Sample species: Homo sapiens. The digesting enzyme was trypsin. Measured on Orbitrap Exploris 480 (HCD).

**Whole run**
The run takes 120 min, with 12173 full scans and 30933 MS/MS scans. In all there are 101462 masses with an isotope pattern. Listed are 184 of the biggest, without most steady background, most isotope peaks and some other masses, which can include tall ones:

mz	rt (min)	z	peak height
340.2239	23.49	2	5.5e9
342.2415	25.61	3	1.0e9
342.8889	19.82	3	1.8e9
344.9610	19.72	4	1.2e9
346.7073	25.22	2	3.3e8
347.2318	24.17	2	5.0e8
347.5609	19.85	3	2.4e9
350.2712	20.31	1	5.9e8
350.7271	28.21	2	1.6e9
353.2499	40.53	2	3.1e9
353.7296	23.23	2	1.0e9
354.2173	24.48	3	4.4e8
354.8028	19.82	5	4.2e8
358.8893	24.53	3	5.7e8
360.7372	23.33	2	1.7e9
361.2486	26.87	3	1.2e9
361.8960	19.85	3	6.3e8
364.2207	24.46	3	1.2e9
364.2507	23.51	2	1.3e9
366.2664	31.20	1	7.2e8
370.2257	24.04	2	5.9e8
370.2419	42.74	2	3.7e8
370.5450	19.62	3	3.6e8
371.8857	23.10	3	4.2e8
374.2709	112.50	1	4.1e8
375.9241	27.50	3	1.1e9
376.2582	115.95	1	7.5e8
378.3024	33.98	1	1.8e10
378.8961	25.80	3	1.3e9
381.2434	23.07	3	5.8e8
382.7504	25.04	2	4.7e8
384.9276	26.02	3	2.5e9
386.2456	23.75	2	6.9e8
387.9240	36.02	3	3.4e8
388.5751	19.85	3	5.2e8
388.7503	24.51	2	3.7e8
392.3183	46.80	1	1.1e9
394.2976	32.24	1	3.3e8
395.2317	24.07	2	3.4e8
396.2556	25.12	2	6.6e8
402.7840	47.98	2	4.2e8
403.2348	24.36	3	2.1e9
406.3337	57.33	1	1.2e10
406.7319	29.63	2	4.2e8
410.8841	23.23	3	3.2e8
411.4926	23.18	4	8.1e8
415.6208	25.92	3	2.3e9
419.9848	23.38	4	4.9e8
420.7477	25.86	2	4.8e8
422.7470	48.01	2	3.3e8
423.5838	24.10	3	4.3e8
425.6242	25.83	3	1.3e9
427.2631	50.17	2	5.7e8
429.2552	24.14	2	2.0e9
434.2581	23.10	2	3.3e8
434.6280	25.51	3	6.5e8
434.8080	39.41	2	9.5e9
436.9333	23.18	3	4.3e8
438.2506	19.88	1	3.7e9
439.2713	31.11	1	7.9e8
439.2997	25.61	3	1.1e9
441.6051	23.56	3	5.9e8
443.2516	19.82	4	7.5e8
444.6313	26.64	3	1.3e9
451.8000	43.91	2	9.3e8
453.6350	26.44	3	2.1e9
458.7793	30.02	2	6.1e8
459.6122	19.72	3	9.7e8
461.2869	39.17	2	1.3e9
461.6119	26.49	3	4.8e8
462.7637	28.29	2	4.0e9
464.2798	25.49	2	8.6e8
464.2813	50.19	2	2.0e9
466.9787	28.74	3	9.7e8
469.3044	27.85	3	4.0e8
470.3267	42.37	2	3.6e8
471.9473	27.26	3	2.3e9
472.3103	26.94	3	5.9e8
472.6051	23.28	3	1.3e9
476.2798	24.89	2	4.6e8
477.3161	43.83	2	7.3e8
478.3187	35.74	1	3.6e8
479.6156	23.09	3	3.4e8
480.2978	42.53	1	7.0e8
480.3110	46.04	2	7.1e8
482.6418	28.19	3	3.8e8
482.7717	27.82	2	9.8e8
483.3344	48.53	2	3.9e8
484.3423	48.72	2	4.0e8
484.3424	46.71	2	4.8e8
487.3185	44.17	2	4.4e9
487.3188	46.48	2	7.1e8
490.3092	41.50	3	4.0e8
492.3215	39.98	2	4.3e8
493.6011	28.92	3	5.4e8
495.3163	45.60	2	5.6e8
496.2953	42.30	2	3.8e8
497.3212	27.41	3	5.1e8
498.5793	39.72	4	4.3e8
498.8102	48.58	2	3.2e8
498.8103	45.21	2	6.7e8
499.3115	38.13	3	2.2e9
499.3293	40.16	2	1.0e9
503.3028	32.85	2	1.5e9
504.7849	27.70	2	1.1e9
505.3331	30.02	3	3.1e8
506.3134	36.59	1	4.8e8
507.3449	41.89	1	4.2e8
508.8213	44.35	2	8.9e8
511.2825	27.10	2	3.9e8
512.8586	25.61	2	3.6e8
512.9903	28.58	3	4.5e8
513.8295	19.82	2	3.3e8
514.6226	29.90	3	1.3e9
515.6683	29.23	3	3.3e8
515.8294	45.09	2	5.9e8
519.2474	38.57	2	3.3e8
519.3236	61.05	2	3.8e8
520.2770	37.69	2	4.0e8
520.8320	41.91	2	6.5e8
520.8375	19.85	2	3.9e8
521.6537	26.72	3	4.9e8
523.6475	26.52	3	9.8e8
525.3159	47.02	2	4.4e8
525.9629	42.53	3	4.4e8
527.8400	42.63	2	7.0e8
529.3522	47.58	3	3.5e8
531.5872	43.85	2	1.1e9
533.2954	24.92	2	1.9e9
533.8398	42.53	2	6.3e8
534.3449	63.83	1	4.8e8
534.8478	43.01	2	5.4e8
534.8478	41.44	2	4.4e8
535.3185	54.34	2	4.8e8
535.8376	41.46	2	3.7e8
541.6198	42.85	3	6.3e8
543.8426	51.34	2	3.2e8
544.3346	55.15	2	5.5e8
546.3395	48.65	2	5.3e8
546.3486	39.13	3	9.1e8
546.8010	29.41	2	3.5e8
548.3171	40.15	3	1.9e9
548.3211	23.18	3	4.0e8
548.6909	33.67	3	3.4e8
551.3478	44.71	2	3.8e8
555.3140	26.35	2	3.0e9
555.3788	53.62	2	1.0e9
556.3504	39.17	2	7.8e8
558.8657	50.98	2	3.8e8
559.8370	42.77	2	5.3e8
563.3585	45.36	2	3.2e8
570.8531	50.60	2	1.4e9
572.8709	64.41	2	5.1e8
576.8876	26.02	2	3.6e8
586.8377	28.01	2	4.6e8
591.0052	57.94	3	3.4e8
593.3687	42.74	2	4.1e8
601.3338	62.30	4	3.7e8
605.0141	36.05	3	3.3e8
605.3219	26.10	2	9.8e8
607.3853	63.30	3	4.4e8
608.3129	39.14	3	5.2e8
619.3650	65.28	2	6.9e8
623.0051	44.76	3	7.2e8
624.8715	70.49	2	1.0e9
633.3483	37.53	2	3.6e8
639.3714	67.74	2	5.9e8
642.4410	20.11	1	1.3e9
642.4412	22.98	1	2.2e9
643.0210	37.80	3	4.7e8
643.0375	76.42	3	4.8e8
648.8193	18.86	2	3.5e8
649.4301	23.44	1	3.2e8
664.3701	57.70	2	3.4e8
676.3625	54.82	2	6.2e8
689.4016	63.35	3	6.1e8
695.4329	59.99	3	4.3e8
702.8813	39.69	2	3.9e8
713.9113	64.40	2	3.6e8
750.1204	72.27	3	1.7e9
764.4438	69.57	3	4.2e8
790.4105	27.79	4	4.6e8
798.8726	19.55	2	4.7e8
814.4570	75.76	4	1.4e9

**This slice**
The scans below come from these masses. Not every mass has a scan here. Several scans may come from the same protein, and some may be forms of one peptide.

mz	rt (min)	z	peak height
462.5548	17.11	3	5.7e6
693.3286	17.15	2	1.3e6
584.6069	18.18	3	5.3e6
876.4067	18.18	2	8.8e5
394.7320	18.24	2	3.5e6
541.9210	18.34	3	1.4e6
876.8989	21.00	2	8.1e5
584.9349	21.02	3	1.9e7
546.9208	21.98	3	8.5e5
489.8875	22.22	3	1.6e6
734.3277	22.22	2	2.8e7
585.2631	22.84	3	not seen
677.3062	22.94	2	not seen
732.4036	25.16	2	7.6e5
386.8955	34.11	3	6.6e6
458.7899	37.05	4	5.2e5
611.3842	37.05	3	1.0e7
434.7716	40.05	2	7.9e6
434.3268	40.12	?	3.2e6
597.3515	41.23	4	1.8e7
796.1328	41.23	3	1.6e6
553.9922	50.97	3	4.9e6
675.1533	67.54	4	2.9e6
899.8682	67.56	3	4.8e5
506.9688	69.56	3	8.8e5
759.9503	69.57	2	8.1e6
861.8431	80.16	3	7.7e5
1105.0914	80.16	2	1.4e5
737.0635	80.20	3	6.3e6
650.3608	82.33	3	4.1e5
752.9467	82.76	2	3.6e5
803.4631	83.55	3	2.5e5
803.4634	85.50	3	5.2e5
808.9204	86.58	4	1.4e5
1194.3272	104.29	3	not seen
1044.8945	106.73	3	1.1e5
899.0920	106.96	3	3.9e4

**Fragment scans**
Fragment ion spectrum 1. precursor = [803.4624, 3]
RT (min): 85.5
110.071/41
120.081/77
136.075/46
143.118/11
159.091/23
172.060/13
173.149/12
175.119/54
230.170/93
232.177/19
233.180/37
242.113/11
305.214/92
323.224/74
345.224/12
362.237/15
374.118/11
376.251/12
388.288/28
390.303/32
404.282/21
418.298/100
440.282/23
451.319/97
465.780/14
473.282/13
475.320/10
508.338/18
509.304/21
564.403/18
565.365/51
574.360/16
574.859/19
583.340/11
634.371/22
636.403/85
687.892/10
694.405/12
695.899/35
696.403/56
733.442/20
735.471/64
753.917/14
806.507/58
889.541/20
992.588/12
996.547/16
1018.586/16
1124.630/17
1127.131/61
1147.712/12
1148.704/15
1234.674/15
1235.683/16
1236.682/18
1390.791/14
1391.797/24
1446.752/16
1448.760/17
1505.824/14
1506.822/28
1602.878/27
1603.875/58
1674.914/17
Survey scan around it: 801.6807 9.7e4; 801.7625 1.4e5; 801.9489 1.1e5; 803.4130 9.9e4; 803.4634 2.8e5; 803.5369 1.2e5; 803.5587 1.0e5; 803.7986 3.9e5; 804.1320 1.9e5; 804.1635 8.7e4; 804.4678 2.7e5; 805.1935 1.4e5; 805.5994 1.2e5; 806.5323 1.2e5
Peaks accounted for: 175.119 y1 +R, 345.224 y3 +GL, 473.282 y4 +Q, 1147.712 y7 +LK(tmtpro)E, 574.360 y7^2, 1390.791 y9 +QN(deam), 695.899 y9^2, 1505.824 y10 +N(deam), 1602.878 y11 +P, 418.298 b1 +(tmtpro)-L, 565.365 b2 +F, 636.403 b3 +A, 735.471 b4 +V, 806.507 b5 +A, 1018.586 b7 +PN(deam), 509.304 y6-NH3^2, 390.303 a1, 120.081 immonium F, 305.214 intact tag, 574.859 y7^2 isotope, 696.403 y9^2 isotope, 1391.797 y9 isotope
Shortlist:
#1 (tmtpro)-LFAVAPN(deam)QN(deam)LK(tmtpro)EQGLR	fairly confident
#2 (tmtpro)-LFAVAPN(deam)Q(deam)NLK(tmtpro)EQGLR	doubtful

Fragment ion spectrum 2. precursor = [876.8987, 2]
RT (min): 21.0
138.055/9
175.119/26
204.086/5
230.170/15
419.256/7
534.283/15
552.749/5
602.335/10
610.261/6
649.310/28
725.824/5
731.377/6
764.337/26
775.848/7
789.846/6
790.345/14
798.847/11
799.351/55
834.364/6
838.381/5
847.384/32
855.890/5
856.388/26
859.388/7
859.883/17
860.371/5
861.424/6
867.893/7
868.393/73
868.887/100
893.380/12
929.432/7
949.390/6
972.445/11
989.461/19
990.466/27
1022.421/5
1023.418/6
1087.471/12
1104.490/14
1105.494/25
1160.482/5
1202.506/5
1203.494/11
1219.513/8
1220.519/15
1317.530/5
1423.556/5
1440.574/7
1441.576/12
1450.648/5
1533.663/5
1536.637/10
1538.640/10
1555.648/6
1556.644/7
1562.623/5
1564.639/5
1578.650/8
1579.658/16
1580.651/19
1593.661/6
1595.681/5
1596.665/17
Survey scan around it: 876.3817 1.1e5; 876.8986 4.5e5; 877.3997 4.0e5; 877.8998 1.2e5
Peaks accounted for: 175.119 y1 +R, 602.335 y5, 731.377 y6 +E, 989.461 y8 +EE, 1104.490 y9 +D, 552.749 y9^2, 1219.513 y10 +D, 610.261 y10^2, 419.256 b1 +(tmtpro)-N, 534.283 b2 +D, 649.310 b3 +D, 764.337 b4 +D, 893.380 b5 +E, 1022.421 b6 +E, 789.846 b11^2, 1087.471 y9-NH3, 867.893 parent-H2O^2, 868.393 parent-NH3^2, 868.887 parent-NH3^2 isotope, 1023.418 b6 isotope
Shortlist:
#1 (tmtpro)-NDDDEEEAARER	confident

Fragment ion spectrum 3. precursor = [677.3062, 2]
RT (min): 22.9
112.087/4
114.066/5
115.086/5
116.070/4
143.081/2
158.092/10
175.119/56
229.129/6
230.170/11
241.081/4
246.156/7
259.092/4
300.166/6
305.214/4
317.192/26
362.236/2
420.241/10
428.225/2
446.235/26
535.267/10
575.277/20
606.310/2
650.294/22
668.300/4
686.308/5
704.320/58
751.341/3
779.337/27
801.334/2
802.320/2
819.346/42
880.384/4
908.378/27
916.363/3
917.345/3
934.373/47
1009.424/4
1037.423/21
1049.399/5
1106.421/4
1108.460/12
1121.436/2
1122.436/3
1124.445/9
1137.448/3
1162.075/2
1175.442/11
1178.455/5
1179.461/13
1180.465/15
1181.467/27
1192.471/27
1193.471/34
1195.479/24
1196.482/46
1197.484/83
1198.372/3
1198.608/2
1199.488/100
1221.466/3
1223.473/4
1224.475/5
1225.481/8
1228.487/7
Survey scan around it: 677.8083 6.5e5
Peaks accounted for: 175.119 y1 +R, 246.156 y2 +A, 317.192 y3 +A, 446.235 y4 +E, 575.277 y5 +E, 704.320 y6 +E, 819.346 y7 +D, 934.373 y8 +D, 420.241 b1 +(tmtpro)-D, 535.267 b2 +D, 650.294 b3 +D, 779.337 b4 +E, 908.378 b5 +E, 1037.423 b6 +E, 1108.460 b7 +A, 158.092 y1-NH3, 229.129 y2-NH3, 300.166 y3-NH3, 428.225 y4-H2O, 686.308 y6-H2O, 801.334 y7-H2O, 802.320 y7-NH3, 916.363 y8-H2O, 917.345 y8-NH3, 751.341 a4, 880.384 a5, 1009.424 a6, 668.300 parent-H2O^2, 115.086 AA-CO internal, 143.081 AA internal, 241.081 EE-H2O internal, 259.092 EE internal, 112.087 immonium R-NH3, 305.214 intact tag
Shortlist:
#1 (tmtpro)-DDDEEEAAR	confident

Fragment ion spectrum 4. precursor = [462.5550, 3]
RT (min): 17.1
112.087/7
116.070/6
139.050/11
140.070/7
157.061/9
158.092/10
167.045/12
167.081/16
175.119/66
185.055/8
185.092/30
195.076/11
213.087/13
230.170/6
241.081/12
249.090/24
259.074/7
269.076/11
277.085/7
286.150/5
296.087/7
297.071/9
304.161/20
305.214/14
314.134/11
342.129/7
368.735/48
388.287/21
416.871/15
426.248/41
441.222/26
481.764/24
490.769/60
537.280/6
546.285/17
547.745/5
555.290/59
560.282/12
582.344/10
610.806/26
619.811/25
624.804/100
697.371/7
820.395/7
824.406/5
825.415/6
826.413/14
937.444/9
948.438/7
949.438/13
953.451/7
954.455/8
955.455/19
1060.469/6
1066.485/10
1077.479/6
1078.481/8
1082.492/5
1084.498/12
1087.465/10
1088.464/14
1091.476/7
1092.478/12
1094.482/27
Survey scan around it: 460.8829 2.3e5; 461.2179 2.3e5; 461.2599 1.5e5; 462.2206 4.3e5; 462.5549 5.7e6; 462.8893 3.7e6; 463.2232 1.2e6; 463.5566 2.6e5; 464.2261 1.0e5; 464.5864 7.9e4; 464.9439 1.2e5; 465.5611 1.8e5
Peaks accounted for: 175.119 y1 +R, 304.161 y2 +E, 368.735 y3^2 +K(tmtpro), 426.248 y4^2 +D, 490.769 y5^2 +E, 555.290 y6^2 +E, 619.811 y7^2 +E, 277.085 b2 +M(ox)E, 1082.492 b6, 158.092 y1-NH3, 286.150 y2-H2O, 481.764 y5-H2O^2, 546.285 y6-H2O^2, 610.806 y7-H2O^2, 213.087 b2-CH4SO, 259.074 b2-H2O, 342.129 b3-CH4SO, 249.090 a2, 441.222 parent-CH4SO^3, 112.087 immonium R-NH3, 305.214 intact tag
Shortlist:
#1 M(ox)EEEDK(tmtpro)ER	confident

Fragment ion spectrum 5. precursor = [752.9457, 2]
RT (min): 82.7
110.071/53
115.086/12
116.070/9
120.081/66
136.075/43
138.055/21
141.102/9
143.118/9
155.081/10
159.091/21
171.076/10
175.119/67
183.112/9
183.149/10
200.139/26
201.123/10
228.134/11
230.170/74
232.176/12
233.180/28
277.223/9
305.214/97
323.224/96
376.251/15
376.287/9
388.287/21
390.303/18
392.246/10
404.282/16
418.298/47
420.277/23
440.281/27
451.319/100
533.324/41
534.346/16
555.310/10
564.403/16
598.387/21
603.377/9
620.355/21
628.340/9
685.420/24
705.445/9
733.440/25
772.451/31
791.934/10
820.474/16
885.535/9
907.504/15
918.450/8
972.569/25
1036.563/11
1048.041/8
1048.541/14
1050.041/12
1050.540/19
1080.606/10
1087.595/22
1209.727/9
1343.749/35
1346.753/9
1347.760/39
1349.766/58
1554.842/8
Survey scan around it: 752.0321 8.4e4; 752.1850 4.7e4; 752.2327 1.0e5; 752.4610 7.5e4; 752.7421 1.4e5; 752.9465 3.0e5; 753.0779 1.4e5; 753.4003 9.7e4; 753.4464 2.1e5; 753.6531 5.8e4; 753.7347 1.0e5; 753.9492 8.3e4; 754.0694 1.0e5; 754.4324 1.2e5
Peaks accounted for: 451.319 y1 +K(tmtpro), 598.387 y2 +F, 685.420 y3 +S, 772.451 y4 +S, 885.535 y5 +L, 972.569 y6 +S, 1087.595 y7 +D, 418.298 b1 +(tmtpro)-I, 533.324 b2 +D, 620.355 b3 +S, 733.440 b4 +L, 820.474 b5 +S, 907.504 b6 +S, 1036.563 b7-H2O, 390.303 a1, 705.445 a4, 120.081 immonium F, 305.214 intact tag
Shortlist:
#1 (tmtpro)-IDSLSSFK(tmtpro)	confident

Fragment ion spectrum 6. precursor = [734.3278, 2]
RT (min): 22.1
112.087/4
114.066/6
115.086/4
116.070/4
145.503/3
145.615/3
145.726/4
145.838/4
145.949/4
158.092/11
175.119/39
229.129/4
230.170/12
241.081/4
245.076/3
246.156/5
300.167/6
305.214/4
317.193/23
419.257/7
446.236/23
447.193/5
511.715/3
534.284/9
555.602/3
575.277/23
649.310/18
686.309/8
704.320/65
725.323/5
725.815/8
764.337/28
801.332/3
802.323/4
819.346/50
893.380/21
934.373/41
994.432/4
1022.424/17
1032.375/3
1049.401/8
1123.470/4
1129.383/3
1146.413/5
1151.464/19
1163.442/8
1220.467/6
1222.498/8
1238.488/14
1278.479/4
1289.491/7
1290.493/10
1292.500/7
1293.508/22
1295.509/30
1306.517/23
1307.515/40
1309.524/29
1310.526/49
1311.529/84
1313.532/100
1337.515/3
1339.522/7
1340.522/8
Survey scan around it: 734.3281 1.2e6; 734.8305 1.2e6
Relative to scan 3, the neutral mass is about 114.04 Da heavier. Shared peaks include scan 3's y1, y2, y3, y4, y5, y6, y7 and y8. Shifted by that mass: scan 3's b1 to 534.284 (b2 here), b2 to 649.310 (b3 here), b3 to 764.337 (b4 here), b4 to 893.380 (b5 here), b5 to 1022.424 (b6 here).
Peaks accounted for: 175.119 y1 +R, 246.156 y2 +A, 317.193 y3 +A, 446.236 y4 +E, 575.277 y5 +E, 704.320 y6 +E, 819.346 y7 +D, 934.373 y8 +D, 1049.401 y9 +D, 419.257 b1 +(tmtpro)-N, 534.284 b2 +D, 649.310 b3 +D, 764.337 b4 +D, 893.380 b5 +E, 1022.424 b6 +E, 1151.464 b7 +E, 1222.498 b8 +A, 158.092 y1-NH3, 229.129 y2-NH3, 300.167 y3-NH3, 686.309 y6-H2O, 801.332 y7-H2O, 802.323 y7-NH3, 1032.375 y9-NH3, 994.432 a6, 1123.470 a7, 725.323 parent-H2O^2, 725.815 parent-NH3^2, 245.076 DE internal, 112.087 immonium R-NH3, 305.214 intact tag
Shortlist:
#1 (tmtpro)-NDDDEEEAAR	confident

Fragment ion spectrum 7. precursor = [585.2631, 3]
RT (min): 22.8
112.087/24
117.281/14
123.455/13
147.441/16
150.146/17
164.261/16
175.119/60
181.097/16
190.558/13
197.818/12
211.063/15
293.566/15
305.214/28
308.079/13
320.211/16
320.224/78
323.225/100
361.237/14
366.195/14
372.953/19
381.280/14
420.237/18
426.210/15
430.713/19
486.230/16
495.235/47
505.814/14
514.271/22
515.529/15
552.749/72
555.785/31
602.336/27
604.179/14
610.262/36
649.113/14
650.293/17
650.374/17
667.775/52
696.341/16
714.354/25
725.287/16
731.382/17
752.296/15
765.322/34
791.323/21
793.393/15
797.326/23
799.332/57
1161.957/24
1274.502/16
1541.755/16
Relative to scan 2, the neutral mass is about 0.98 Da heavier. Recurring here: scan 2's y1, y5, y6, y9^2 and y10^2. Moved by the same mass: scan 2's b1 to 420.237, b3 to 650.293, b4 to 765.322.
Peaks accounted for: 175.119 y1 +R, 602.336 y5, 731.382 y6 +E, 366.195 y6^2, 430.713 y7^2 +E, 495.235 y8^2 +E, 552.749 y9^2 +D, 610.262 y10^2 +D, 667.775 y11^2 +D, 420.237 b1 +(tmtpro)-N(deam), 650.293 b3 +DD, 765.322 b4 +D, 514.271 y4-NH3, 714.354 y6-NH3, 486.230 y8-H2O^2, 112.087 immonium R-NH3, 305.214 intact tag
Shortlist:
#1 (tmtpro)-N(deam)DDDEEEAARER	confident

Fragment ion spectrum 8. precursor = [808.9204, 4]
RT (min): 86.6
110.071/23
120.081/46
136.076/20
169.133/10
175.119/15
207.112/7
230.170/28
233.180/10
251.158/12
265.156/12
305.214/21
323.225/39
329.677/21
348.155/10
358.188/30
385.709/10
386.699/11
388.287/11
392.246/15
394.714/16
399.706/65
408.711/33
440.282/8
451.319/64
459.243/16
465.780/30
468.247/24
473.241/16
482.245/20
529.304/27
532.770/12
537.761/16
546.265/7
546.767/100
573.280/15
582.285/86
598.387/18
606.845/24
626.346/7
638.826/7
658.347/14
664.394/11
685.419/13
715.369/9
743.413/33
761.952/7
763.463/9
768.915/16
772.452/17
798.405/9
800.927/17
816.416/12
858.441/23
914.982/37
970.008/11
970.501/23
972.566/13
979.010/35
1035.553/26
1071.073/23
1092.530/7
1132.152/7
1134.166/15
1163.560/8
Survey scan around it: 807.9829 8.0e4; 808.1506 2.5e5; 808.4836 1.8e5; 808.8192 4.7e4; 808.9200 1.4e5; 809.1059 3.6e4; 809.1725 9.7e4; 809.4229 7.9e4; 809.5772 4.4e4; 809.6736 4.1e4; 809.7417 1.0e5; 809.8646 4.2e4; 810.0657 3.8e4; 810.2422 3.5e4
Compared with scan 5, the neutral mass is about 1727.78 Da heavier. Shared peaks include scan 5's y1, y2, y3, y4 and y6.
Peaks accounted for: 451.319 y1 +K(tmtpro), 598.387 y2 +F, 685.419 y3 +S, 772.452 y4 +S, 972.566 y6 +SL, 743.413 y10^2, 800.927 y11^2 +D, 858.441 y12^2 +D, 914.982 y13^2 +L, 979.010 y14^2 +Q, 1035.553 y15^2 +I, 1071.073 y16^2 +A, 392.246 b1 +(tmtpro)-S, 529.304 b2 +H, 265.156 b2^2, 658.347 b3 +E, 329.677 b3^2, 715.369 b4 +G, 358.188 b4^2, 816.416 b5 +T, 408.711 b5^2, 482.245 b6^2 +F, 1092.530 b7 +E, 546.767 b7^2, 1163.560 b8 +A, 582.285 b8^2, 638.826 b9^2 +I, 970.008 y14-H2O^2, 970.501 y14-NH3^2, 798.405 b5-H2O, 399.706 b5-H2O^2, 473.241 b6-H2O^2, 537.761 b7-H2O^2, 573.280 b8-H2O^2, 348.155 FEA internal, 110.071 immonium H, 120.081 immonium F, 305.214 intact tag
Shortlist:
#1 (tmtpro)-SHEGTFEAIQLDDERIDSLSSFK(tmtpro)	confident

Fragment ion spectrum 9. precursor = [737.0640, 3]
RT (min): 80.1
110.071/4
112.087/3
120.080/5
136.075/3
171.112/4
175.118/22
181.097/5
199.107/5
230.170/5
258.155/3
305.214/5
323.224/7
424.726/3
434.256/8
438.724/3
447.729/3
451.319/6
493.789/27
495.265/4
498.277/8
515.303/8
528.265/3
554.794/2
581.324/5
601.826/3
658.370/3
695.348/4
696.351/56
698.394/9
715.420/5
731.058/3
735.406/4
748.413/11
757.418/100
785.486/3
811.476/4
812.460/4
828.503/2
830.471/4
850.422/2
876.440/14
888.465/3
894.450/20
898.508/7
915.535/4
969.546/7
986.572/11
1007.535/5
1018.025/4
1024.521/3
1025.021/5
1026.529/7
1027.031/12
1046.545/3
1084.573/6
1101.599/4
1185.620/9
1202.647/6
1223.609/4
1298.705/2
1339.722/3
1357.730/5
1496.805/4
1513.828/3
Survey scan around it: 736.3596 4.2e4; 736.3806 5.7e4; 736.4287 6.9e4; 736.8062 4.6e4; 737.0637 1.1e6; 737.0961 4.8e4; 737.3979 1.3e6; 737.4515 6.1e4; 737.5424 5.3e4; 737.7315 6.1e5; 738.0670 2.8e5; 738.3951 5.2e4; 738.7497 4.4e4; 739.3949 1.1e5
Peaks accounted for: 175.118 y1 +R, 515.303 y4 +PSR, 258.155 y4^2, 715.420 y6 +SL, 828.503 y7 +L, 915.535 y8 +S, 986.572 y9 +A, 493.789 y9^2, 1101.599 y10 +D, 1202.647 y11 +T, 601.826 y11^2, 658.370 y12^2 +I, 1513.828 y14 +PT, 757.418 y14^2, 888.465 y16^2 +FD, 434.256 b1 +(tmtpro)-E, 581.324 b2 +F, 696.351 b3 +D, 894.450 b5 +PT, 1007.535 b6 +I, 1223.609 b8 +TD, 1018.025 b16^2, 498.277 y4-NH3, 698.394 y6-NH3, 811.476 y7-NH3, 898.508 y8-NH3, 969.546 y9-NH3, 1084.573 y10-NH3, 1185.620 y11-NH3, 1298.705 y12-NH3, 1496.805 y14-NH3, 748.413 y14-H2O^2, 876.440 b5-H2O, 731.058 parent-H2O^3, 171.112 PT-CO internal, 181.097 PT-H2O internal, 199.107 PT internal, 528.265 PTITD internal, 112.087 immonium R-NH3, 120.080 immonium F, 305.214 intact tag
Shortlist:
#1 (tmtpro)-EFDPTITDASLSLPSRR	confident

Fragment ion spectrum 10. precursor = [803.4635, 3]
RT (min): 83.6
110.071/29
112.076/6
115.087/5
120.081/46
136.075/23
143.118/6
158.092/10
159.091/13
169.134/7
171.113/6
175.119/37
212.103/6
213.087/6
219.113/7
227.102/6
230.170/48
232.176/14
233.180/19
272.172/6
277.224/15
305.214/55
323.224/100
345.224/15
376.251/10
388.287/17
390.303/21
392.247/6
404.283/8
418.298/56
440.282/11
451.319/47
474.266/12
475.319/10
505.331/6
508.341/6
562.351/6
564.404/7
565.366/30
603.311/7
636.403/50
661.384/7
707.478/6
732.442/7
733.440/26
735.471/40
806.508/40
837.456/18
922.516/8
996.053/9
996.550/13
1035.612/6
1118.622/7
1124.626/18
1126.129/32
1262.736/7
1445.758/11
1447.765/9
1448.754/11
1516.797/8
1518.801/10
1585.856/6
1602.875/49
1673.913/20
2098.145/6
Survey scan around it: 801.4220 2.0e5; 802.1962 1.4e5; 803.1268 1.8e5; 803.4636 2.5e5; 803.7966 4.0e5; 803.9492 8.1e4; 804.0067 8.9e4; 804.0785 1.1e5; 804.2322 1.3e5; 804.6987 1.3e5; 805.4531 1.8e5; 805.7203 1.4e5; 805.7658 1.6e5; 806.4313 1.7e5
Same precursor as scan 1, but 2 min earlier. A modification may sit on another residue here, which would move the fragments between the two sites. Recurring here: scan 1's b1, b2, b3, b4, b5, y1, y3 and y11.
Peaks accounted for: 175.119 y1 +R, 345.224 y3 +GL, 474.266 y4 +Q(deam), 603.311 y5 +E, 1035.612 y6 +K(tmtpro), 1262.736 y8 +NL, 1602.875 y11 +PNQ(deam), 1673.913 y12 +A, 837.456 y12^2, 922.516 y14^2 +AV, 996.053 y15^2 +F, 418.298 b1 +(tmtpro)-L, 565.366 b2 +F, 636.403 b3 +A, 735.471 b4 +V, 806.508 b5 +A, 158.092 y1-NH3, 1585.856 y11-NH3, 390.303 a1, 707.478 a4, 143.118 AV-CO internal, 171.113 AV internal, 212.103 PN internal, 219.113 FA internal, 562.351 K(tmtpro)E internal, 120.081 immonium F, 305.214 intact tag, 996.550 y15^2 isotope
Shortlist:
#1 (tmtpro)-LFAVAPNQ(deam)NLK(tmtpro)EQ(deam)GLR	leaning
#2 (tmtpro)-LFAVAPN(deam)QNLK(tmtpro)EQ(deam)GLR	doubtful
#3 (tmtpro)-LFAVAPNQN(deam)LK(tmtpro)EQ(deam)GLR	doubtful

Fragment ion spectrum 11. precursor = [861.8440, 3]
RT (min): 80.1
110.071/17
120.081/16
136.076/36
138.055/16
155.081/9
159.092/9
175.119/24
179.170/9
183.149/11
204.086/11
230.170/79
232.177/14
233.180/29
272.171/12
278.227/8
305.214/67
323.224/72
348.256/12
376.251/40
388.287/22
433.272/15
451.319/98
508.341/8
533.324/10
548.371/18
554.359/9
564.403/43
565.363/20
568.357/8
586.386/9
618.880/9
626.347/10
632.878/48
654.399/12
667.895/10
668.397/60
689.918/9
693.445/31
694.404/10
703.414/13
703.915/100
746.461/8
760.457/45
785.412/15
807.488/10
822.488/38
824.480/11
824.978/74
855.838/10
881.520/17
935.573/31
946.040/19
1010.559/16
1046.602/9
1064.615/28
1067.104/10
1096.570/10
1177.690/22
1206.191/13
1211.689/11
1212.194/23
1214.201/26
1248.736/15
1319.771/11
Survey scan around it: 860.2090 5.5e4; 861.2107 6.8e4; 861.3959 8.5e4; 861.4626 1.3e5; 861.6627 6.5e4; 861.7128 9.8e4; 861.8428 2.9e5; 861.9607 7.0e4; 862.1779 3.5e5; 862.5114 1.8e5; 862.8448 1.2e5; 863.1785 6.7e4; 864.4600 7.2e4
Peaks accounted for: 451.319 y1 +K(tmtpro), 564.403 y2 +L, 693.445 y3 +E, 822.488 y4 +E, 935.573 y5 +L, 1064.615 y6 +E, 1177.690 y7 +L, 1248.736 y8 +A, 1319.771 y9 +A, 433.272 b1 +(tmtpro)-Q, 632.878 b5^2, 668.397 b6^2 +A, 703.915 b7^2 +A, 760.457 b8^2 +L, 824.978 b9^2 +E, 881.520 b10^2 +L, 946.040 b11^2 +E, 1010.559 b12^2 +E, 1067.104 b13^2 +L, 1046.602 y6-H2O, 855.838 parent-H2O^3, 305.214 intact tag
Shortlist:
#1 (tmtpro)-QK(tmtpro)QQE(me)AALELEELK(tmtpro)	leaning

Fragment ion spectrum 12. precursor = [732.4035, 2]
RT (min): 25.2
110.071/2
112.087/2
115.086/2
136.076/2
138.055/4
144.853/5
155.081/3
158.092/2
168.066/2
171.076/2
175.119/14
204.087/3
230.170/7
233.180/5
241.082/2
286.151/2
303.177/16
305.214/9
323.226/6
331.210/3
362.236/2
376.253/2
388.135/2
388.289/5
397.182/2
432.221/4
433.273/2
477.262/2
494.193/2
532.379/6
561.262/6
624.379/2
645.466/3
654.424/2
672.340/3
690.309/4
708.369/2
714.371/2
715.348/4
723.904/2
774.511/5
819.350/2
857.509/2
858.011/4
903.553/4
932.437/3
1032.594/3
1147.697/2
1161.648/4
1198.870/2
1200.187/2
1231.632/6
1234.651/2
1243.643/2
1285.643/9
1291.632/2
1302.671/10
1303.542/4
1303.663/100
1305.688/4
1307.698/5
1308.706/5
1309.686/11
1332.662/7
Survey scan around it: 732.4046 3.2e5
Peaks accounted for: 175.119 y1 +R, 303.177 y2 +Q, 432.221 y3 +E, 561.262 y4 +E, 690.309 y5 +E, 819.350 y6 +E, 932.437 y7 +L, 532.379 b2 +K(tmtpro)V, 645.466 b3 +L, 774.511 b4 +E, 903.553 b5 +E, 1032.594 b6 +E, 1161.648 b7 +E, 158.092 y1-NH3, 286.151 y2-NH3, 723.904 parent-NH3^2, 388.135 EEE internal, 112.087 immonium R-NH3, 305.214 intact tag
Shortlist:
#1 K(tmtpro)VLEEEEQR	leaning
#2 (tmtpro)-KVLEEEEQR	doubtful

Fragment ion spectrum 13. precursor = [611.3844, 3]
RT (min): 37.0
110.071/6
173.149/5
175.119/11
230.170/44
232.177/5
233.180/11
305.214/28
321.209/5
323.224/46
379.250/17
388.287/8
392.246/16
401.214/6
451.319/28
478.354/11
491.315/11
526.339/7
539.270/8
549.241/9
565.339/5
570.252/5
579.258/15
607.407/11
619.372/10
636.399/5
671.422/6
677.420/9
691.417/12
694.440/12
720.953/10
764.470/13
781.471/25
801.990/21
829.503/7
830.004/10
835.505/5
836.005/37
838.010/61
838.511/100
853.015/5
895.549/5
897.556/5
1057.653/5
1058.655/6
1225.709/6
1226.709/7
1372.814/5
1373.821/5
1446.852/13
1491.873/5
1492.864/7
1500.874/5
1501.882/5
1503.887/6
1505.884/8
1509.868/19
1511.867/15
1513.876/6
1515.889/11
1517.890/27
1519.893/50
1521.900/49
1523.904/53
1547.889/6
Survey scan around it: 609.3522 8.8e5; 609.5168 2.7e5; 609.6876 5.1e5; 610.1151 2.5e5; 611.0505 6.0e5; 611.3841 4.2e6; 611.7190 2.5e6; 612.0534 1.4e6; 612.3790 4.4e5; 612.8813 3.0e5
Peaks accounted for: 451.319 y1 +K(tmtpro), 607.407 y3 +GV, 694.440 y4 +S, 781.471 y5 +S, 671.422 y7^2 +QK(tmtpro), 720.953 y8^2 +V, 392.246 b1 +(tmtpro)-S, 491.315 b2 +V, 619.372 b3 +Q, 526.339 b4^2 +K(tmtpro), 691.417 b8^2, 677.420 y4-NH3, 305.214 intact tag
Shortlist:
#1 (tmtpro)-SVQK(tmtpro)SSGVK(tmtpro)	confident

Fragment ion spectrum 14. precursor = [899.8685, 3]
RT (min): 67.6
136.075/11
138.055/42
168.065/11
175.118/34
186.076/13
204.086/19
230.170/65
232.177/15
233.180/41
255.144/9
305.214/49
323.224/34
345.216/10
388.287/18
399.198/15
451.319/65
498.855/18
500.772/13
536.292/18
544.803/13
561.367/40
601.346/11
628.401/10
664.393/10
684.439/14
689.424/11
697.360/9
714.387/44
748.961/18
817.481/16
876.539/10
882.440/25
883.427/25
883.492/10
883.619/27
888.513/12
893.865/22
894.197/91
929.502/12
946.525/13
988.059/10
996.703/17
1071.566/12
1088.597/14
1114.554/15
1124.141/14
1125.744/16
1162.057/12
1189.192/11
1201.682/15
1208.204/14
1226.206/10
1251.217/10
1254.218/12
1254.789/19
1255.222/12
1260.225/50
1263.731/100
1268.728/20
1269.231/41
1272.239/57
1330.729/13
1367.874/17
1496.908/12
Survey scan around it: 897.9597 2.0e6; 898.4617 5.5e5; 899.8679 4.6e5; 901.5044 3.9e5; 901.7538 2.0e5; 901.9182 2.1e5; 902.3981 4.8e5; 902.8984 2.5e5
Peaks accounted for: 451.319 y1 +K(tmtpro), 883.619 y2 +K(tmtpro), 996.703 y3 +L, 498.855 y3^2, 1125.744 y4 +E, 1254.789 y5 +E, 1367.874 y6 +L, 684.439 y6^2, 1496.908 y7 +E, 748.961 y7^2, 876.539 y10^2 +AAL, 561.367 b2 +QK(tmtpro), 689.424 b3 +Q, 345.216 b3^2, 817.481 b4 +Q, 946.525 b5 +E, 1088.597 b7 +AA, 544.803 b7^2, 1201.682 b8 +L, 601.346 b8^2, 1330.729 b9 +E, 1124.141 b14^2, 929.502 b5-NH3, 500.772 b6-NH3^2, 1071.566 b7-NH3, 536.292 b7-NH3^2, 893.865 parent-H2O^3, 894.197 parent-NH3^3, 305.214 intact tag
Shortlist:
#1 QK(tmtpro)QQEAALELEELK(tmtpro)K(tmtpro)	confident

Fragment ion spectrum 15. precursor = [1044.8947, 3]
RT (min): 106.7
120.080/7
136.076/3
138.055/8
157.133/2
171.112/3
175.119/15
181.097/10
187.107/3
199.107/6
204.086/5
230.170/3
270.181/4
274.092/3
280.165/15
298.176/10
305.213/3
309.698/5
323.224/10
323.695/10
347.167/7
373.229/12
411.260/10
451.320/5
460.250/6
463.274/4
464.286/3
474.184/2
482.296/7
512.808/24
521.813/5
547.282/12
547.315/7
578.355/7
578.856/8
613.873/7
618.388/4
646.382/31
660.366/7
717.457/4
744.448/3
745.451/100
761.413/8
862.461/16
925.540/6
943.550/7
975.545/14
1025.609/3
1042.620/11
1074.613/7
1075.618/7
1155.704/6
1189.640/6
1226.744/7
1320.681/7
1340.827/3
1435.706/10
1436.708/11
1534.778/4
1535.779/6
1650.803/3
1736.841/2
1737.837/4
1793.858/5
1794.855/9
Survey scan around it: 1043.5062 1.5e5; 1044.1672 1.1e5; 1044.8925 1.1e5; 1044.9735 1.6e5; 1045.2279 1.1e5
Peaks accounted for: 175.119 y1 +R, 347.167 y3 +GD, 460.250 y4 +L, 547.282 y5 +S, 660.366 y6 +L, 761.413 y7 +T, 862.461 y8 +T, 975.545 y9 +L, 1074.613 y10 +V, 1189.640 y11 +D, 1320.681 y12 +M, 1435.706 y13 +D, 1534.778 y14 +V, 1736.841 y16 +SD, 1793.858 y17 +G, 547.315 b2 +(tmtpro)-QN, 646.382 b3 +V, 745.451 b4 +V, 943.550 b6 +PT, 1042.620 b7 +V, 1155.704 b8 +L, 1226.744 b9 +A, 925.540 b6-H2O, 618.388 a3, 717.457 a4, 171.112 LG internal, 181.097 PT-H2O internal, 199.107 PT internal, 280.165 VPT-H2O internal, 298.176 VPT internal, 411.260 PTVL internal, 482.296 PTVLA internal, 305.213 intact tag, 1075.618 y10 isotope, 1436.708 y13 isotope, 1535.779 y14 isotope, 1737.837 y16 isotope, 1794.855 y17 isotope
Shortlist:
#1 (tmtpro)-QNVVPTVLALGSDVDMDVLTTLSLGDR	confident

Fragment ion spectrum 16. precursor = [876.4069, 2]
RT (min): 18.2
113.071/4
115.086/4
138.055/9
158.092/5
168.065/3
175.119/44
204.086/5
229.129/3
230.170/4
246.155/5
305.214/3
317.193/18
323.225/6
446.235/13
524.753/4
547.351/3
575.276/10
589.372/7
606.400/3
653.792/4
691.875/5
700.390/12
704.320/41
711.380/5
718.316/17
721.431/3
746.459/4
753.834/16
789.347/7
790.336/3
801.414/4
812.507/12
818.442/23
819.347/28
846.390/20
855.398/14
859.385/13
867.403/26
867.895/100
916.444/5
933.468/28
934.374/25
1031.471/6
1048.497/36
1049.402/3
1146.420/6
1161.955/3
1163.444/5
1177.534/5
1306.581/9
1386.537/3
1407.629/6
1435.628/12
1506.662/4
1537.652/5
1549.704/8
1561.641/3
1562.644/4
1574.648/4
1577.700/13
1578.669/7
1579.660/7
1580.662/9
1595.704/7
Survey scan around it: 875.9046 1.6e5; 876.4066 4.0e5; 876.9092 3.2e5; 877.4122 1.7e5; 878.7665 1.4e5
Against scan 6, this peptide measures about 284.16 Da heavier. Shared peaks include scan 6's y2, y3, y4, y5, y6, y7, y8 and y9. Moved by the same mass: scan 6's b2 to 818.442 (b4 here), b3 to 933.468 (b5 here), b4 to 1048.497 (b6 here), b5 to 1177.534 (b7 here), b6 to 1306.581 (b8 here).
Peaks accounted for: 175.119 y1 +R, 246.155 y2 +A, 317.193 y3 +A, 446.235 y4 +E, 575.276 y5 +E, 704.320 y6 +E, 819.347 y7 +D, 934.374 y8 +D, 1049.402 y9 +D, 1163.444 y10 +N, 589.372 b2 +(tmtpro)-QR, 818.442 b4 +ND, 933.468 b5 +D, 1048.497 b6 +D, 524.753 b6^2, 1177.534 b7 +E, 1306.581 b8 +E, 653.792 b8^2, 1435.628 b9 +E, 718.316 b9^2, 1506.662 b10 +A, 753.834 b10^2, 1577.700 b11 +A, 789.347 b11^2, 158.092 y1-NH3, 229.129 y2-NH3, 1146.420 y10-NH3, 801.414 b4-NH3, 916.444 b5-NH3, 1031.471 b6-NH3, 1407.629 a9, 1549.704 a11, 867.403 parent-H2O^2, 867.895 parent-NH3^2, 305.214 intact tag
Shortlist:
#1 (tmtpro)-QRNDDDEEEAAR	confident

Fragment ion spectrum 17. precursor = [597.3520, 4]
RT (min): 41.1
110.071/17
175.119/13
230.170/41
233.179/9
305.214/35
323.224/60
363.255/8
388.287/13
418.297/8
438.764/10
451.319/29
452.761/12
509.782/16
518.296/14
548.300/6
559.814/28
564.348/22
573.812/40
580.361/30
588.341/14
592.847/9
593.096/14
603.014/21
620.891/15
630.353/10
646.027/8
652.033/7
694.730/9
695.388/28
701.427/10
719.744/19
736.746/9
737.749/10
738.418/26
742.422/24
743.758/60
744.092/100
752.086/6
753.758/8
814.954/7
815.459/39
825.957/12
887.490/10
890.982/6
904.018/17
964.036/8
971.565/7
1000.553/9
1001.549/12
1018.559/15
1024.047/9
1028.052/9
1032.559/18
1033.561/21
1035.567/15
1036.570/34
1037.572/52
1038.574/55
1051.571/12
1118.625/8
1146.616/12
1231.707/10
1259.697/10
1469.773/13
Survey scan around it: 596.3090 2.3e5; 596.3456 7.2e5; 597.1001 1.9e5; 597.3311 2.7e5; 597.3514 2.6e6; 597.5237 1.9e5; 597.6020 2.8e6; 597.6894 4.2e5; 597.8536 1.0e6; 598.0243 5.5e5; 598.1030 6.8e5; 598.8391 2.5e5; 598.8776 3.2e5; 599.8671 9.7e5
Peaks accounted for: 451.319 y1 +K(tmtpro), 580.361 y2 +E, 695.388 y3 +D, 564.348 y4^2 +K(tmtpro), 620.891 y5^2 +I, 452.761 b6^2, 1018.559 b7 +N, 509.782 b7^2, 1146.616 b8 +Q, 573.812 b8^2, 1259.697 b9 +I, 630.353 b9^2, 904.018 b11^2 +K(tmtpro)D, 603.014 b11^3, 646.027 b12^3 +E, 588.341 b3-NH3, 701.427 b4-NH3, 887.490 b6-NH3, 1000.553 b7-H2O, 1118.625 a8, 1231.707 a9, 592.847 parent-H2O^4, 593.096 parent-NH3^4, 305.214 intact tag
Shortlist:
#1 (tmtpro)-RGSIGENQIK(tmtpro)DEK(tmtpro)	confident

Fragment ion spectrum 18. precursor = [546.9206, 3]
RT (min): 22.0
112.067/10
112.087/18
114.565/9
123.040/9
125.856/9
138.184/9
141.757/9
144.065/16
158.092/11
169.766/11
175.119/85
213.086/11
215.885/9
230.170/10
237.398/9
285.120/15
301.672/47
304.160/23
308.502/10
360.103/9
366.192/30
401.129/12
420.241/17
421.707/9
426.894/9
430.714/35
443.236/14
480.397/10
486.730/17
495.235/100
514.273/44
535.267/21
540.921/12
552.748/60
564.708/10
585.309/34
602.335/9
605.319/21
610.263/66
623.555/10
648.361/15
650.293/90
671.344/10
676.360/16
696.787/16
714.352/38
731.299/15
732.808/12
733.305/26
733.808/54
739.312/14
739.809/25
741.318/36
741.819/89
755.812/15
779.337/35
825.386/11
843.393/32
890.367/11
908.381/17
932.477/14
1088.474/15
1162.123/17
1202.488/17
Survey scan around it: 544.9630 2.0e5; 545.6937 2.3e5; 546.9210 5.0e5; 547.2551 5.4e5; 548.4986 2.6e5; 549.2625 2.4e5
Compared with scan 2, the neutral mass is about 114.04 Da lighter. The peaks in common include that scan's y1, y5, y9^2 and y10^2. Moved by the same mass: that scan's b2 to 420.241 (b1 here), b3 to 535.267 (b2 here), b4 to 650.293 (b3 here), b5 to 779.337 (b4 here), b6 to 908.381 (b5 here).
Peaks accounted for: 175.119 y1 +R, 304.160 y2 +E, 602.335 y5 +AAR, 301.672 y5^2, 366.192 y6^2 +E, 430.714 y7^2 +E, 495.235 y8^2 +E, 552.748 y9^2 +D, 610.263 y10^2 +D, 420.241 b1 +(tmtpro)-D, 535.267 b2 +D, 650.293 b3 +D, 779.337 b4 +E, 908.381 b5 +E, 158.092 y1-NH3, 443.236 y3-NH3, 514.273 y4-NH3, 585.309 y5-NH3, 714.352 y6-NH3, 843.393 y7-NH3, 421.707 y7-H2O^2, 1202.488 y10-NH3, 890.367 b5-H2O, 540.921 parent-H2O^3, 360.103 DDE internal, 112.087 immonium R-NH3
Shortlist:
#1 (tmtpro)-DDDEEEAARER	confident

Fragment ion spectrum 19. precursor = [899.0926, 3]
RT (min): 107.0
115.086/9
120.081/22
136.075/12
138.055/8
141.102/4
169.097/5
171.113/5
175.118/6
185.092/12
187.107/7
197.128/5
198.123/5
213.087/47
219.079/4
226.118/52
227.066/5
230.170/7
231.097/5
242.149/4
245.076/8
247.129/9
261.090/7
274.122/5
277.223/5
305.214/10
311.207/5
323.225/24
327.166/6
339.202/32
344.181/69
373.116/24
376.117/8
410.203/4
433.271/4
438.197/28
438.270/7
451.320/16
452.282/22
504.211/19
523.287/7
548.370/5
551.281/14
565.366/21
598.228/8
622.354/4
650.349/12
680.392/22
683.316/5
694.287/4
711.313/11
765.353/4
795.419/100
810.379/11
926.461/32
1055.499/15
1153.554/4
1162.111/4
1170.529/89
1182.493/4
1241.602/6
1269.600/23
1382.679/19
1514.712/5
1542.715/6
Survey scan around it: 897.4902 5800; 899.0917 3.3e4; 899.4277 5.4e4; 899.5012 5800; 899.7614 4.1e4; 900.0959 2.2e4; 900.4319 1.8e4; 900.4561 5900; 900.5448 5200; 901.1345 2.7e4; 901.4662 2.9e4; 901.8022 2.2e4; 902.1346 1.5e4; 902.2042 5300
Peaks accounted for: 247.129 y2 +DL, 344.181 y3 +P, 504.211 y4 +C(cam), 1153.554 y10, 452.282 b1 +(tmtpro)-F, 565.366 b2 +I, 680.392 b3 +D, 795.419 b4 +D, 926.461 b5 +M, 1055.499 b6 +E, 1170.529 b7 +D, 1269.600 b8 +V, 1382.679 b9 +L, 1542.715 b10 +C(cam), 1241.602 a8, 1514.712 a10, 185.092 PD-CO internal, 198.123 PQ-CO internal, 213.087 PD internal, 226.118 PQ internal, 227.066 ED-H2O internal, 242.149 QI internal, 245.076 ED internal, 261.090 ME internal, 274.122 LC(cam) internal, 339.202 PQI internal, 373.116 C(cam)PD internal, 376.117 DME internal, 438.197 PDPQ internal, 438.270 PQIV internal, 551.281 PDPQI internal, 650.349 PDPQIV internal, 120.081 immonium F, 305.214 intact tag
Shortlist:
#1 (tmtpro)-FIDDMEDVLC(cam)PDPQIVC(cam)PDL	confident

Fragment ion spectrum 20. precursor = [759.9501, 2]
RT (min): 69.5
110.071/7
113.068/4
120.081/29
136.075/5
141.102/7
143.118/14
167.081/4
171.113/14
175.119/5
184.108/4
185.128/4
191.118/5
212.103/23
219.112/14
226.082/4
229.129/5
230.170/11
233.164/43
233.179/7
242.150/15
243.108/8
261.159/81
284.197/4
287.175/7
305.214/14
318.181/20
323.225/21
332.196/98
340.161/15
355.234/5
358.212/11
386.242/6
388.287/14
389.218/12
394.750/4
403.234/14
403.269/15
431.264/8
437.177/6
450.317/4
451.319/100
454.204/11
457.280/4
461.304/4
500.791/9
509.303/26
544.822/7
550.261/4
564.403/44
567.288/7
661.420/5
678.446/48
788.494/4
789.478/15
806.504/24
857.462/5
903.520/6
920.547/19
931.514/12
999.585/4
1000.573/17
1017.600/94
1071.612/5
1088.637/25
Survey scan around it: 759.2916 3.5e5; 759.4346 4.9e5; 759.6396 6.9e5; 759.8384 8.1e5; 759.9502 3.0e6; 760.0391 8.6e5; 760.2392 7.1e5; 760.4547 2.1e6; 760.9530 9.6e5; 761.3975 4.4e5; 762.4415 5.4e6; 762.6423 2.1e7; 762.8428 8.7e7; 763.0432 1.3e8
Peaks accounted for: 451.319 y1 +K(tmtpro), 564.403 y2 +L, 678.446 y3 +N, 806.504 y4 +Q, 920.547 y5 +N, 1017.600 y6 +P, 509.303 y6^2, 1088.637 y7 +A, 544.822 y7^2, 261.159 b2 +LF, 332.196 b3 +A, 431.264 b4 +V, 661.420 y3-NH3, 788.494 y4-H2O, 789.478 y4-NH3, 903.520 y5-NH3, 1000.573 y6-NH3, 500.791 y6-NH3^2, 1071.612 y7-NH3, 233.164 a2, 403.269 a4, 143.118 AV-CO internal, 171.113 AV internal, 184.108 PN-CO internal, 191.118 FA-CO internal, 212.103 PN internal, 219.112 FA internal, 242.150 AVA internal, 243.108 NQ internal, 318.181 FAV internal, 340.161 PNQ internal, 389.218 FAVA internal, 454.204 PNQN internal, 567.288 PNQNL internal, 120.081 immonium F, 305.214 intact tag
Shortlist:
#1 LFAVAPNQNLK(tmtpro)	confident

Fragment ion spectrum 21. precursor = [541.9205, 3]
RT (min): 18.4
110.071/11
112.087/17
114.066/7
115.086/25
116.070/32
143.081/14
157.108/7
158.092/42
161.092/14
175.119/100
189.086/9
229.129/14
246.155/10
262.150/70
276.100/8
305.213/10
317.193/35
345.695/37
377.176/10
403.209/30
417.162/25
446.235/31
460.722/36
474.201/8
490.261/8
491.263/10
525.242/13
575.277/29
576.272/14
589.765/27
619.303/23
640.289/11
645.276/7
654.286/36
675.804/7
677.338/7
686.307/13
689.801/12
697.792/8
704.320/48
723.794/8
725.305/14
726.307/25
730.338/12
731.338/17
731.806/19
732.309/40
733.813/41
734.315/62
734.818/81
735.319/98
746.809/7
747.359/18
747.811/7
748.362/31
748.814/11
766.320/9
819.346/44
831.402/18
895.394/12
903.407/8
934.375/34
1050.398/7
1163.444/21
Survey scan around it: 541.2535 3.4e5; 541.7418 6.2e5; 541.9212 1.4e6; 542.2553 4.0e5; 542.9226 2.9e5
Relative to scan 16, the neutral mass is about 128.06 Da lighter. Shared peaks include that scan's y2, y3, y4, y5, y6, y7, y8 and y10. Shifted by that mass, divided by the ion's charge: scan 16's b6^2 to 460.722 (b5^2 here), b8^2 to 589.765 (b7^2 here), b9^2 to 654.286 (b8^2 here), b10^2 to 689.801 (b9^2 here).
Peaks accounted for: 175.119 y1 +R, 246.155 y2 +A, 317.193 y3 +A, 446.235 y4 +E, 575.277 y5 +E, 704.320 y6 +E, 819.346 y7 +D, 934.375 y8 +D, 1163.444 y10 +ND, 345.695 b3^2 +(tmtpro)-RND, 403.209 b4^2 +D, 460.722 b5^2 +D, 525.242 b6^2 +E, 589.765 b7^2 +E, 654.286 b8^2 +E, 689.801 b9^2 +A, 157.108 y1-H2O, 158.092 y1-NH3, 229.129 y2-NH3, 686.307 y6-H2O, 903.407 b5-NH3, 645.276 b8-H2O^2, 115.086 AA-CO internal, 143.081 AA internal, 112.087 immonium R-NH3, 305.213 intact tag
Shortlist:
#1 (tmtpro)-RNDDDEEEAAR	confident

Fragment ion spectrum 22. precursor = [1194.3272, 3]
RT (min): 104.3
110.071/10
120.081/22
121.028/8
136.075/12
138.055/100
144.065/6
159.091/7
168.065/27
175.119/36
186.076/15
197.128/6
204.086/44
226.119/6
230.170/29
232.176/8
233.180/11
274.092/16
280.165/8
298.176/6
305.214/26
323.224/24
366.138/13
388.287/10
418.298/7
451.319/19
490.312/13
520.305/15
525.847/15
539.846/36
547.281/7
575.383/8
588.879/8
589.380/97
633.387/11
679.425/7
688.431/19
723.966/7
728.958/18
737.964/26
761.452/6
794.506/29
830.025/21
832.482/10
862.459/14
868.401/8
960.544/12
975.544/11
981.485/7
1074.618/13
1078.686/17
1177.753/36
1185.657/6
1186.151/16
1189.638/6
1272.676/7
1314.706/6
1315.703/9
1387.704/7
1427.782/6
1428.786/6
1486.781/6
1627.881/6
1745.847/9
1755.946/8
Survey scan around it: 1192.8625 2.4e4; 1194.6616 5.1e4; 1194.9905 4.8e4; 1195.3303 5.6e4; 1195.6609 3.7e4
Against scan 15, the neutral mass is about 448.30 Da heavier. The peaks in common include scan 15's y1, y5, y8, y9, y10 and y11.
Peaks accounted for: 175.119 y1 +R, 547.281 y5, 862.459 y8 +TTL, 975.544 y9 +L, 1074.618 y10 +V, 1189.638 y11 +D, 490.312 b3^2 +(tmtpro)-K(tmtpro)QN, 1078.686 b4 +V, 539.846 b4^2, 1177.753 b5 +V, 589.380 b5^2, 688.431 b7^2 +PT, 737.964 b8^2 +V, 794.506 b9^2 +L, 830.025 b10^2 +A, 1272.676 y12-CH4SO, 1387.704 y13-CH4SO, 1486.781 y14-CH4SO, 868.401 y16-NH3^2, 1745.847 y17-CH4SO, 679.425 b7-H2O^2, 728.958 b8-H2O^2, 280.165 VPT-H2O internal, 298.176 VPT internal, 305.214 intact tag
Shortlist:
#1 (tmtpro)-K(tmtpro)QNVVPTVLALGSDVDM(ox)DVLTTLSLGDR	fairly confident

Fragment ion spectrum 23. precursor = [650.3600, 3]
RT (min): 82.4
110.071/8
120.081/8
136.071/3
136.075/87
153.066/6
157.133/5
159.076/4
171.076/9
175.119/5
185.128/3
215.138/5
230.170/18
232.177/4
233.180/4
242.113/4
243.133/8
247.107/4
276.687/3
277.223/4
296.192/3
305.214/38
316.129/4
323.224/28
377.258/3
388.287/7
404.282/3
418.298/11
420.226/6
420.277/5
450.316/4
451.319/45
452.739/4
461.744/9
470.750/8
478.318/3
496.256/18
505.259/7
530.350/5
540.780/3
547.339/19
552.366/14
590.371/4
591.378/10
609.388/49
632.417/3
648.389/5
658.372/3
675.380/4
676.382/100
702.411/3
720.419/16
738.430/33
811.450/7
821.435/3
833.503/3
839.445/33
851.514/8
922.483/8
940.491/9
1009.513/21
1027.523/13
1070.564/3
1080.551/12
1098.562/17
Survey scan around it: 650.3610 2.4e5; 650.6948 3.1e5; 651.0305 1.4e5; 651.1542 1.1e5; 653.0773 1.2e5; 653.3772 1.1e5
Peaks accounted for: 451.319 y1 +K(tmtpro), 552.366 y2 +T, 276.687 y2^2, 609.388 y3 +G, 738.430 y4 +E, 851.514 y5 +I, 418.298 b1 +(tmtpro)-L, 547.339 b2 +E, 676.382 b3 +Q(deam), 839.445 b4 +Y, 940.491 b5 +T, 1027.523 b6 +S, 1098.562 b7 +A, 591.378 y3-H2O, 296.192 y3-H2O^2, 720.419 y4-H2O, 833.503 y5-H2O, 658.372 b3-H2O, 821.435 b4-H2O, 922.483 b5-H2O, 1009.513 b6-H2O, 1080.551 b7-H2O, 648.389 a3, 811.450 a4, 1070.564 a7, 157.133 AI-CO internal, 159.076 SA internal, 185.128 AI internal, 215.138 IE-CO internal, 243.133 IE internal, 136.075 immonium Y, 305.214 intact tag
Shortlist:
#1 (tmtpro)-LEQ(deam)YTSAIEGTK(tmtpro)	confident

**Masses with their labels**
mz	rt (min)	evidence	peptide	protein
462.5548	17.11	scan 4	M(ox)EEEDK(tmtpro)ER	CALD1
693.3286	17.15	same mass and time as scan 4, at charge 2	M(ox)EEEDK(tmtpro)ER	CALD1
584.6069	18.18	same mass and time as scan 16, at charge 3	(tmtpro)-QRNDDDEEEAAR	CALD1
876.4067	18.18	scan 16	(tmtpro)-QRNDDDEEEAAR	CALD1
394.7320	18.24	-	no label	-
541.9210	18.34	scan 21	(tmtpro)-RNDDDEEEAAR	CALD1
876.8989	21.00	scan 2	(tmtpro)-NDDDEEEAARER	CALD1
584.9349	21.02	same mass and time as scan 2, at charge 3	(tmtpro)-NDDDEEEAARER	CALD1
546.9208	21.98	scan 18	(tmtpro)-DDDEEEAARER	CALD1
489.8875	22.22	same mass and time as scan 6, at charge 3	(tmtpro)-NDDDEEEAAR	CALD1
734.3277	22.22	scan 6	(tmtpro)-NDDDEEEAAR	CALD1
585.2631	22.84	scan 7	(tmtpro)-N(deam)DDDEEEAARER	CALD1
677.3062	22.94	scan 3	(tmtpro)-DDDEEEAAR	CALD1
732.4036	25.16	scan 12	K(tmtpro)VLEEEEQR (site uncertain)	CALD1
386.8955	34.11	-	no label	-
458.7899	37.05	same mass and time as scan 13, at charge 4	(tmtpro)-SVQK(tmtpro)SSGVK(tmtpro)	CALD1
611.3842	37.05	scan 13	(tmtpro)-SVQK(tmtpro)SSGVK(tmtpro)	CALD1
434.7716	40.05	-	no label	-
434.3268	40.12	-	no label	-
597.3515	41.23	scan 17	(tmtpro)-RGSIGENQIK(tmtpro)DEK(tmtpro)	a variant or close relative of CALD1
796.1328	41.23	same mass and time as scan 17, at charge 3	(tmtpro)-RGSIGENQIK(tmtpro)DEK(tmtpro)	a variant or close relative of CALD1
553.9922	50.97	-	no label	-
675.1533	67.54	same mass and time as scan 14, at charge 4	QK(tmtpro)QQEAALELEELK(tmtpro)K(tmtpro)	CALD1
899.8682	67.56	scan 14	QK(tmtpro)QQEAALELEELK(tmtpro)K(tmtpro)	CALD1
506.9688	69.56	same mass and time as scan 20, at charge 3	LFAVAPNQNLK(tmtpro)	COL6A2
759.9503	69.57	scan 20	LFAVAPNQNLK(tmtpro)	COL6A2
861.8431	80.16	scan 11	(tmtpro)-QK(tmtpro)QQE(me)AALELEELK(tmtpro) (uncertain)	CALD1, if the peptide is right
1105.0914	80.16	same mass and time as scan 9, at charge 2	(tmtpro)-EFDPTITDASLSLPSRR	CALD1
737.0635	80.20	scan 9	(tmtpro)-EFDPTITDASLSLPSRR	CALD1
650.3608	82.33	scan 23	(tmtpro)-LEQ(deam)YTSAIEGTK(tmtpro)	CALD1
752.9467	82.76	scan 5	(tmtpro)-IDSLSSFK(tmtpro)	COL6A2
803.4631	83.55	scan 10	(tmtpro)-LFAVAPNQ(deam)NLK(tmtpro)EQ(deam)GLR (site uncertain)	COL6A2
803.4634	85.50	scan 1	(tmtpro)-LFAVAPN(deam)QN(deam)LK(tmtpro)EQGLR (site uncertain)	COL6A2
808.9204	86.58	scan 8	(tmtpro)-SHEGTFEAIQLDDERIDSLSSFK(tmtpro)	COL6A2
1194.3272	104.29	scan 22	(tmtpro)-K(tmtpro)QNVVPTVLALGSDVDM(ox)DVLTTLSLGDR	COL6A2
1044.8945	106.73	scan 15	(tmtpro)-QNVVPTVLALGSDVDMDVLTTLSLGDR	COL6A2
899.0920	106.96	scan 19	(tmtpro)-FIDDMEDVLC(cam)PDPQIVC(cam)PDL	COL6A2

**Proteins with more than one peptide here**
- Scans 1, 5, 8, 10, 15, 19, 20 and 22: 7 peptides of Collagen alpha-2(VI) chain (COL6A2, P12110). These scans cover residues 187-202, 666-688, 797-816 and 966-993 of its 1019 residues.
- Scans 2, 3, 4, 6, 7, 9, 12, 13, 14, 16, 17, 18, 21 and 23: 13 peptides of Caldesmon (CALD1, Q05682) or of its close relatives. Scan 11 may belong here too.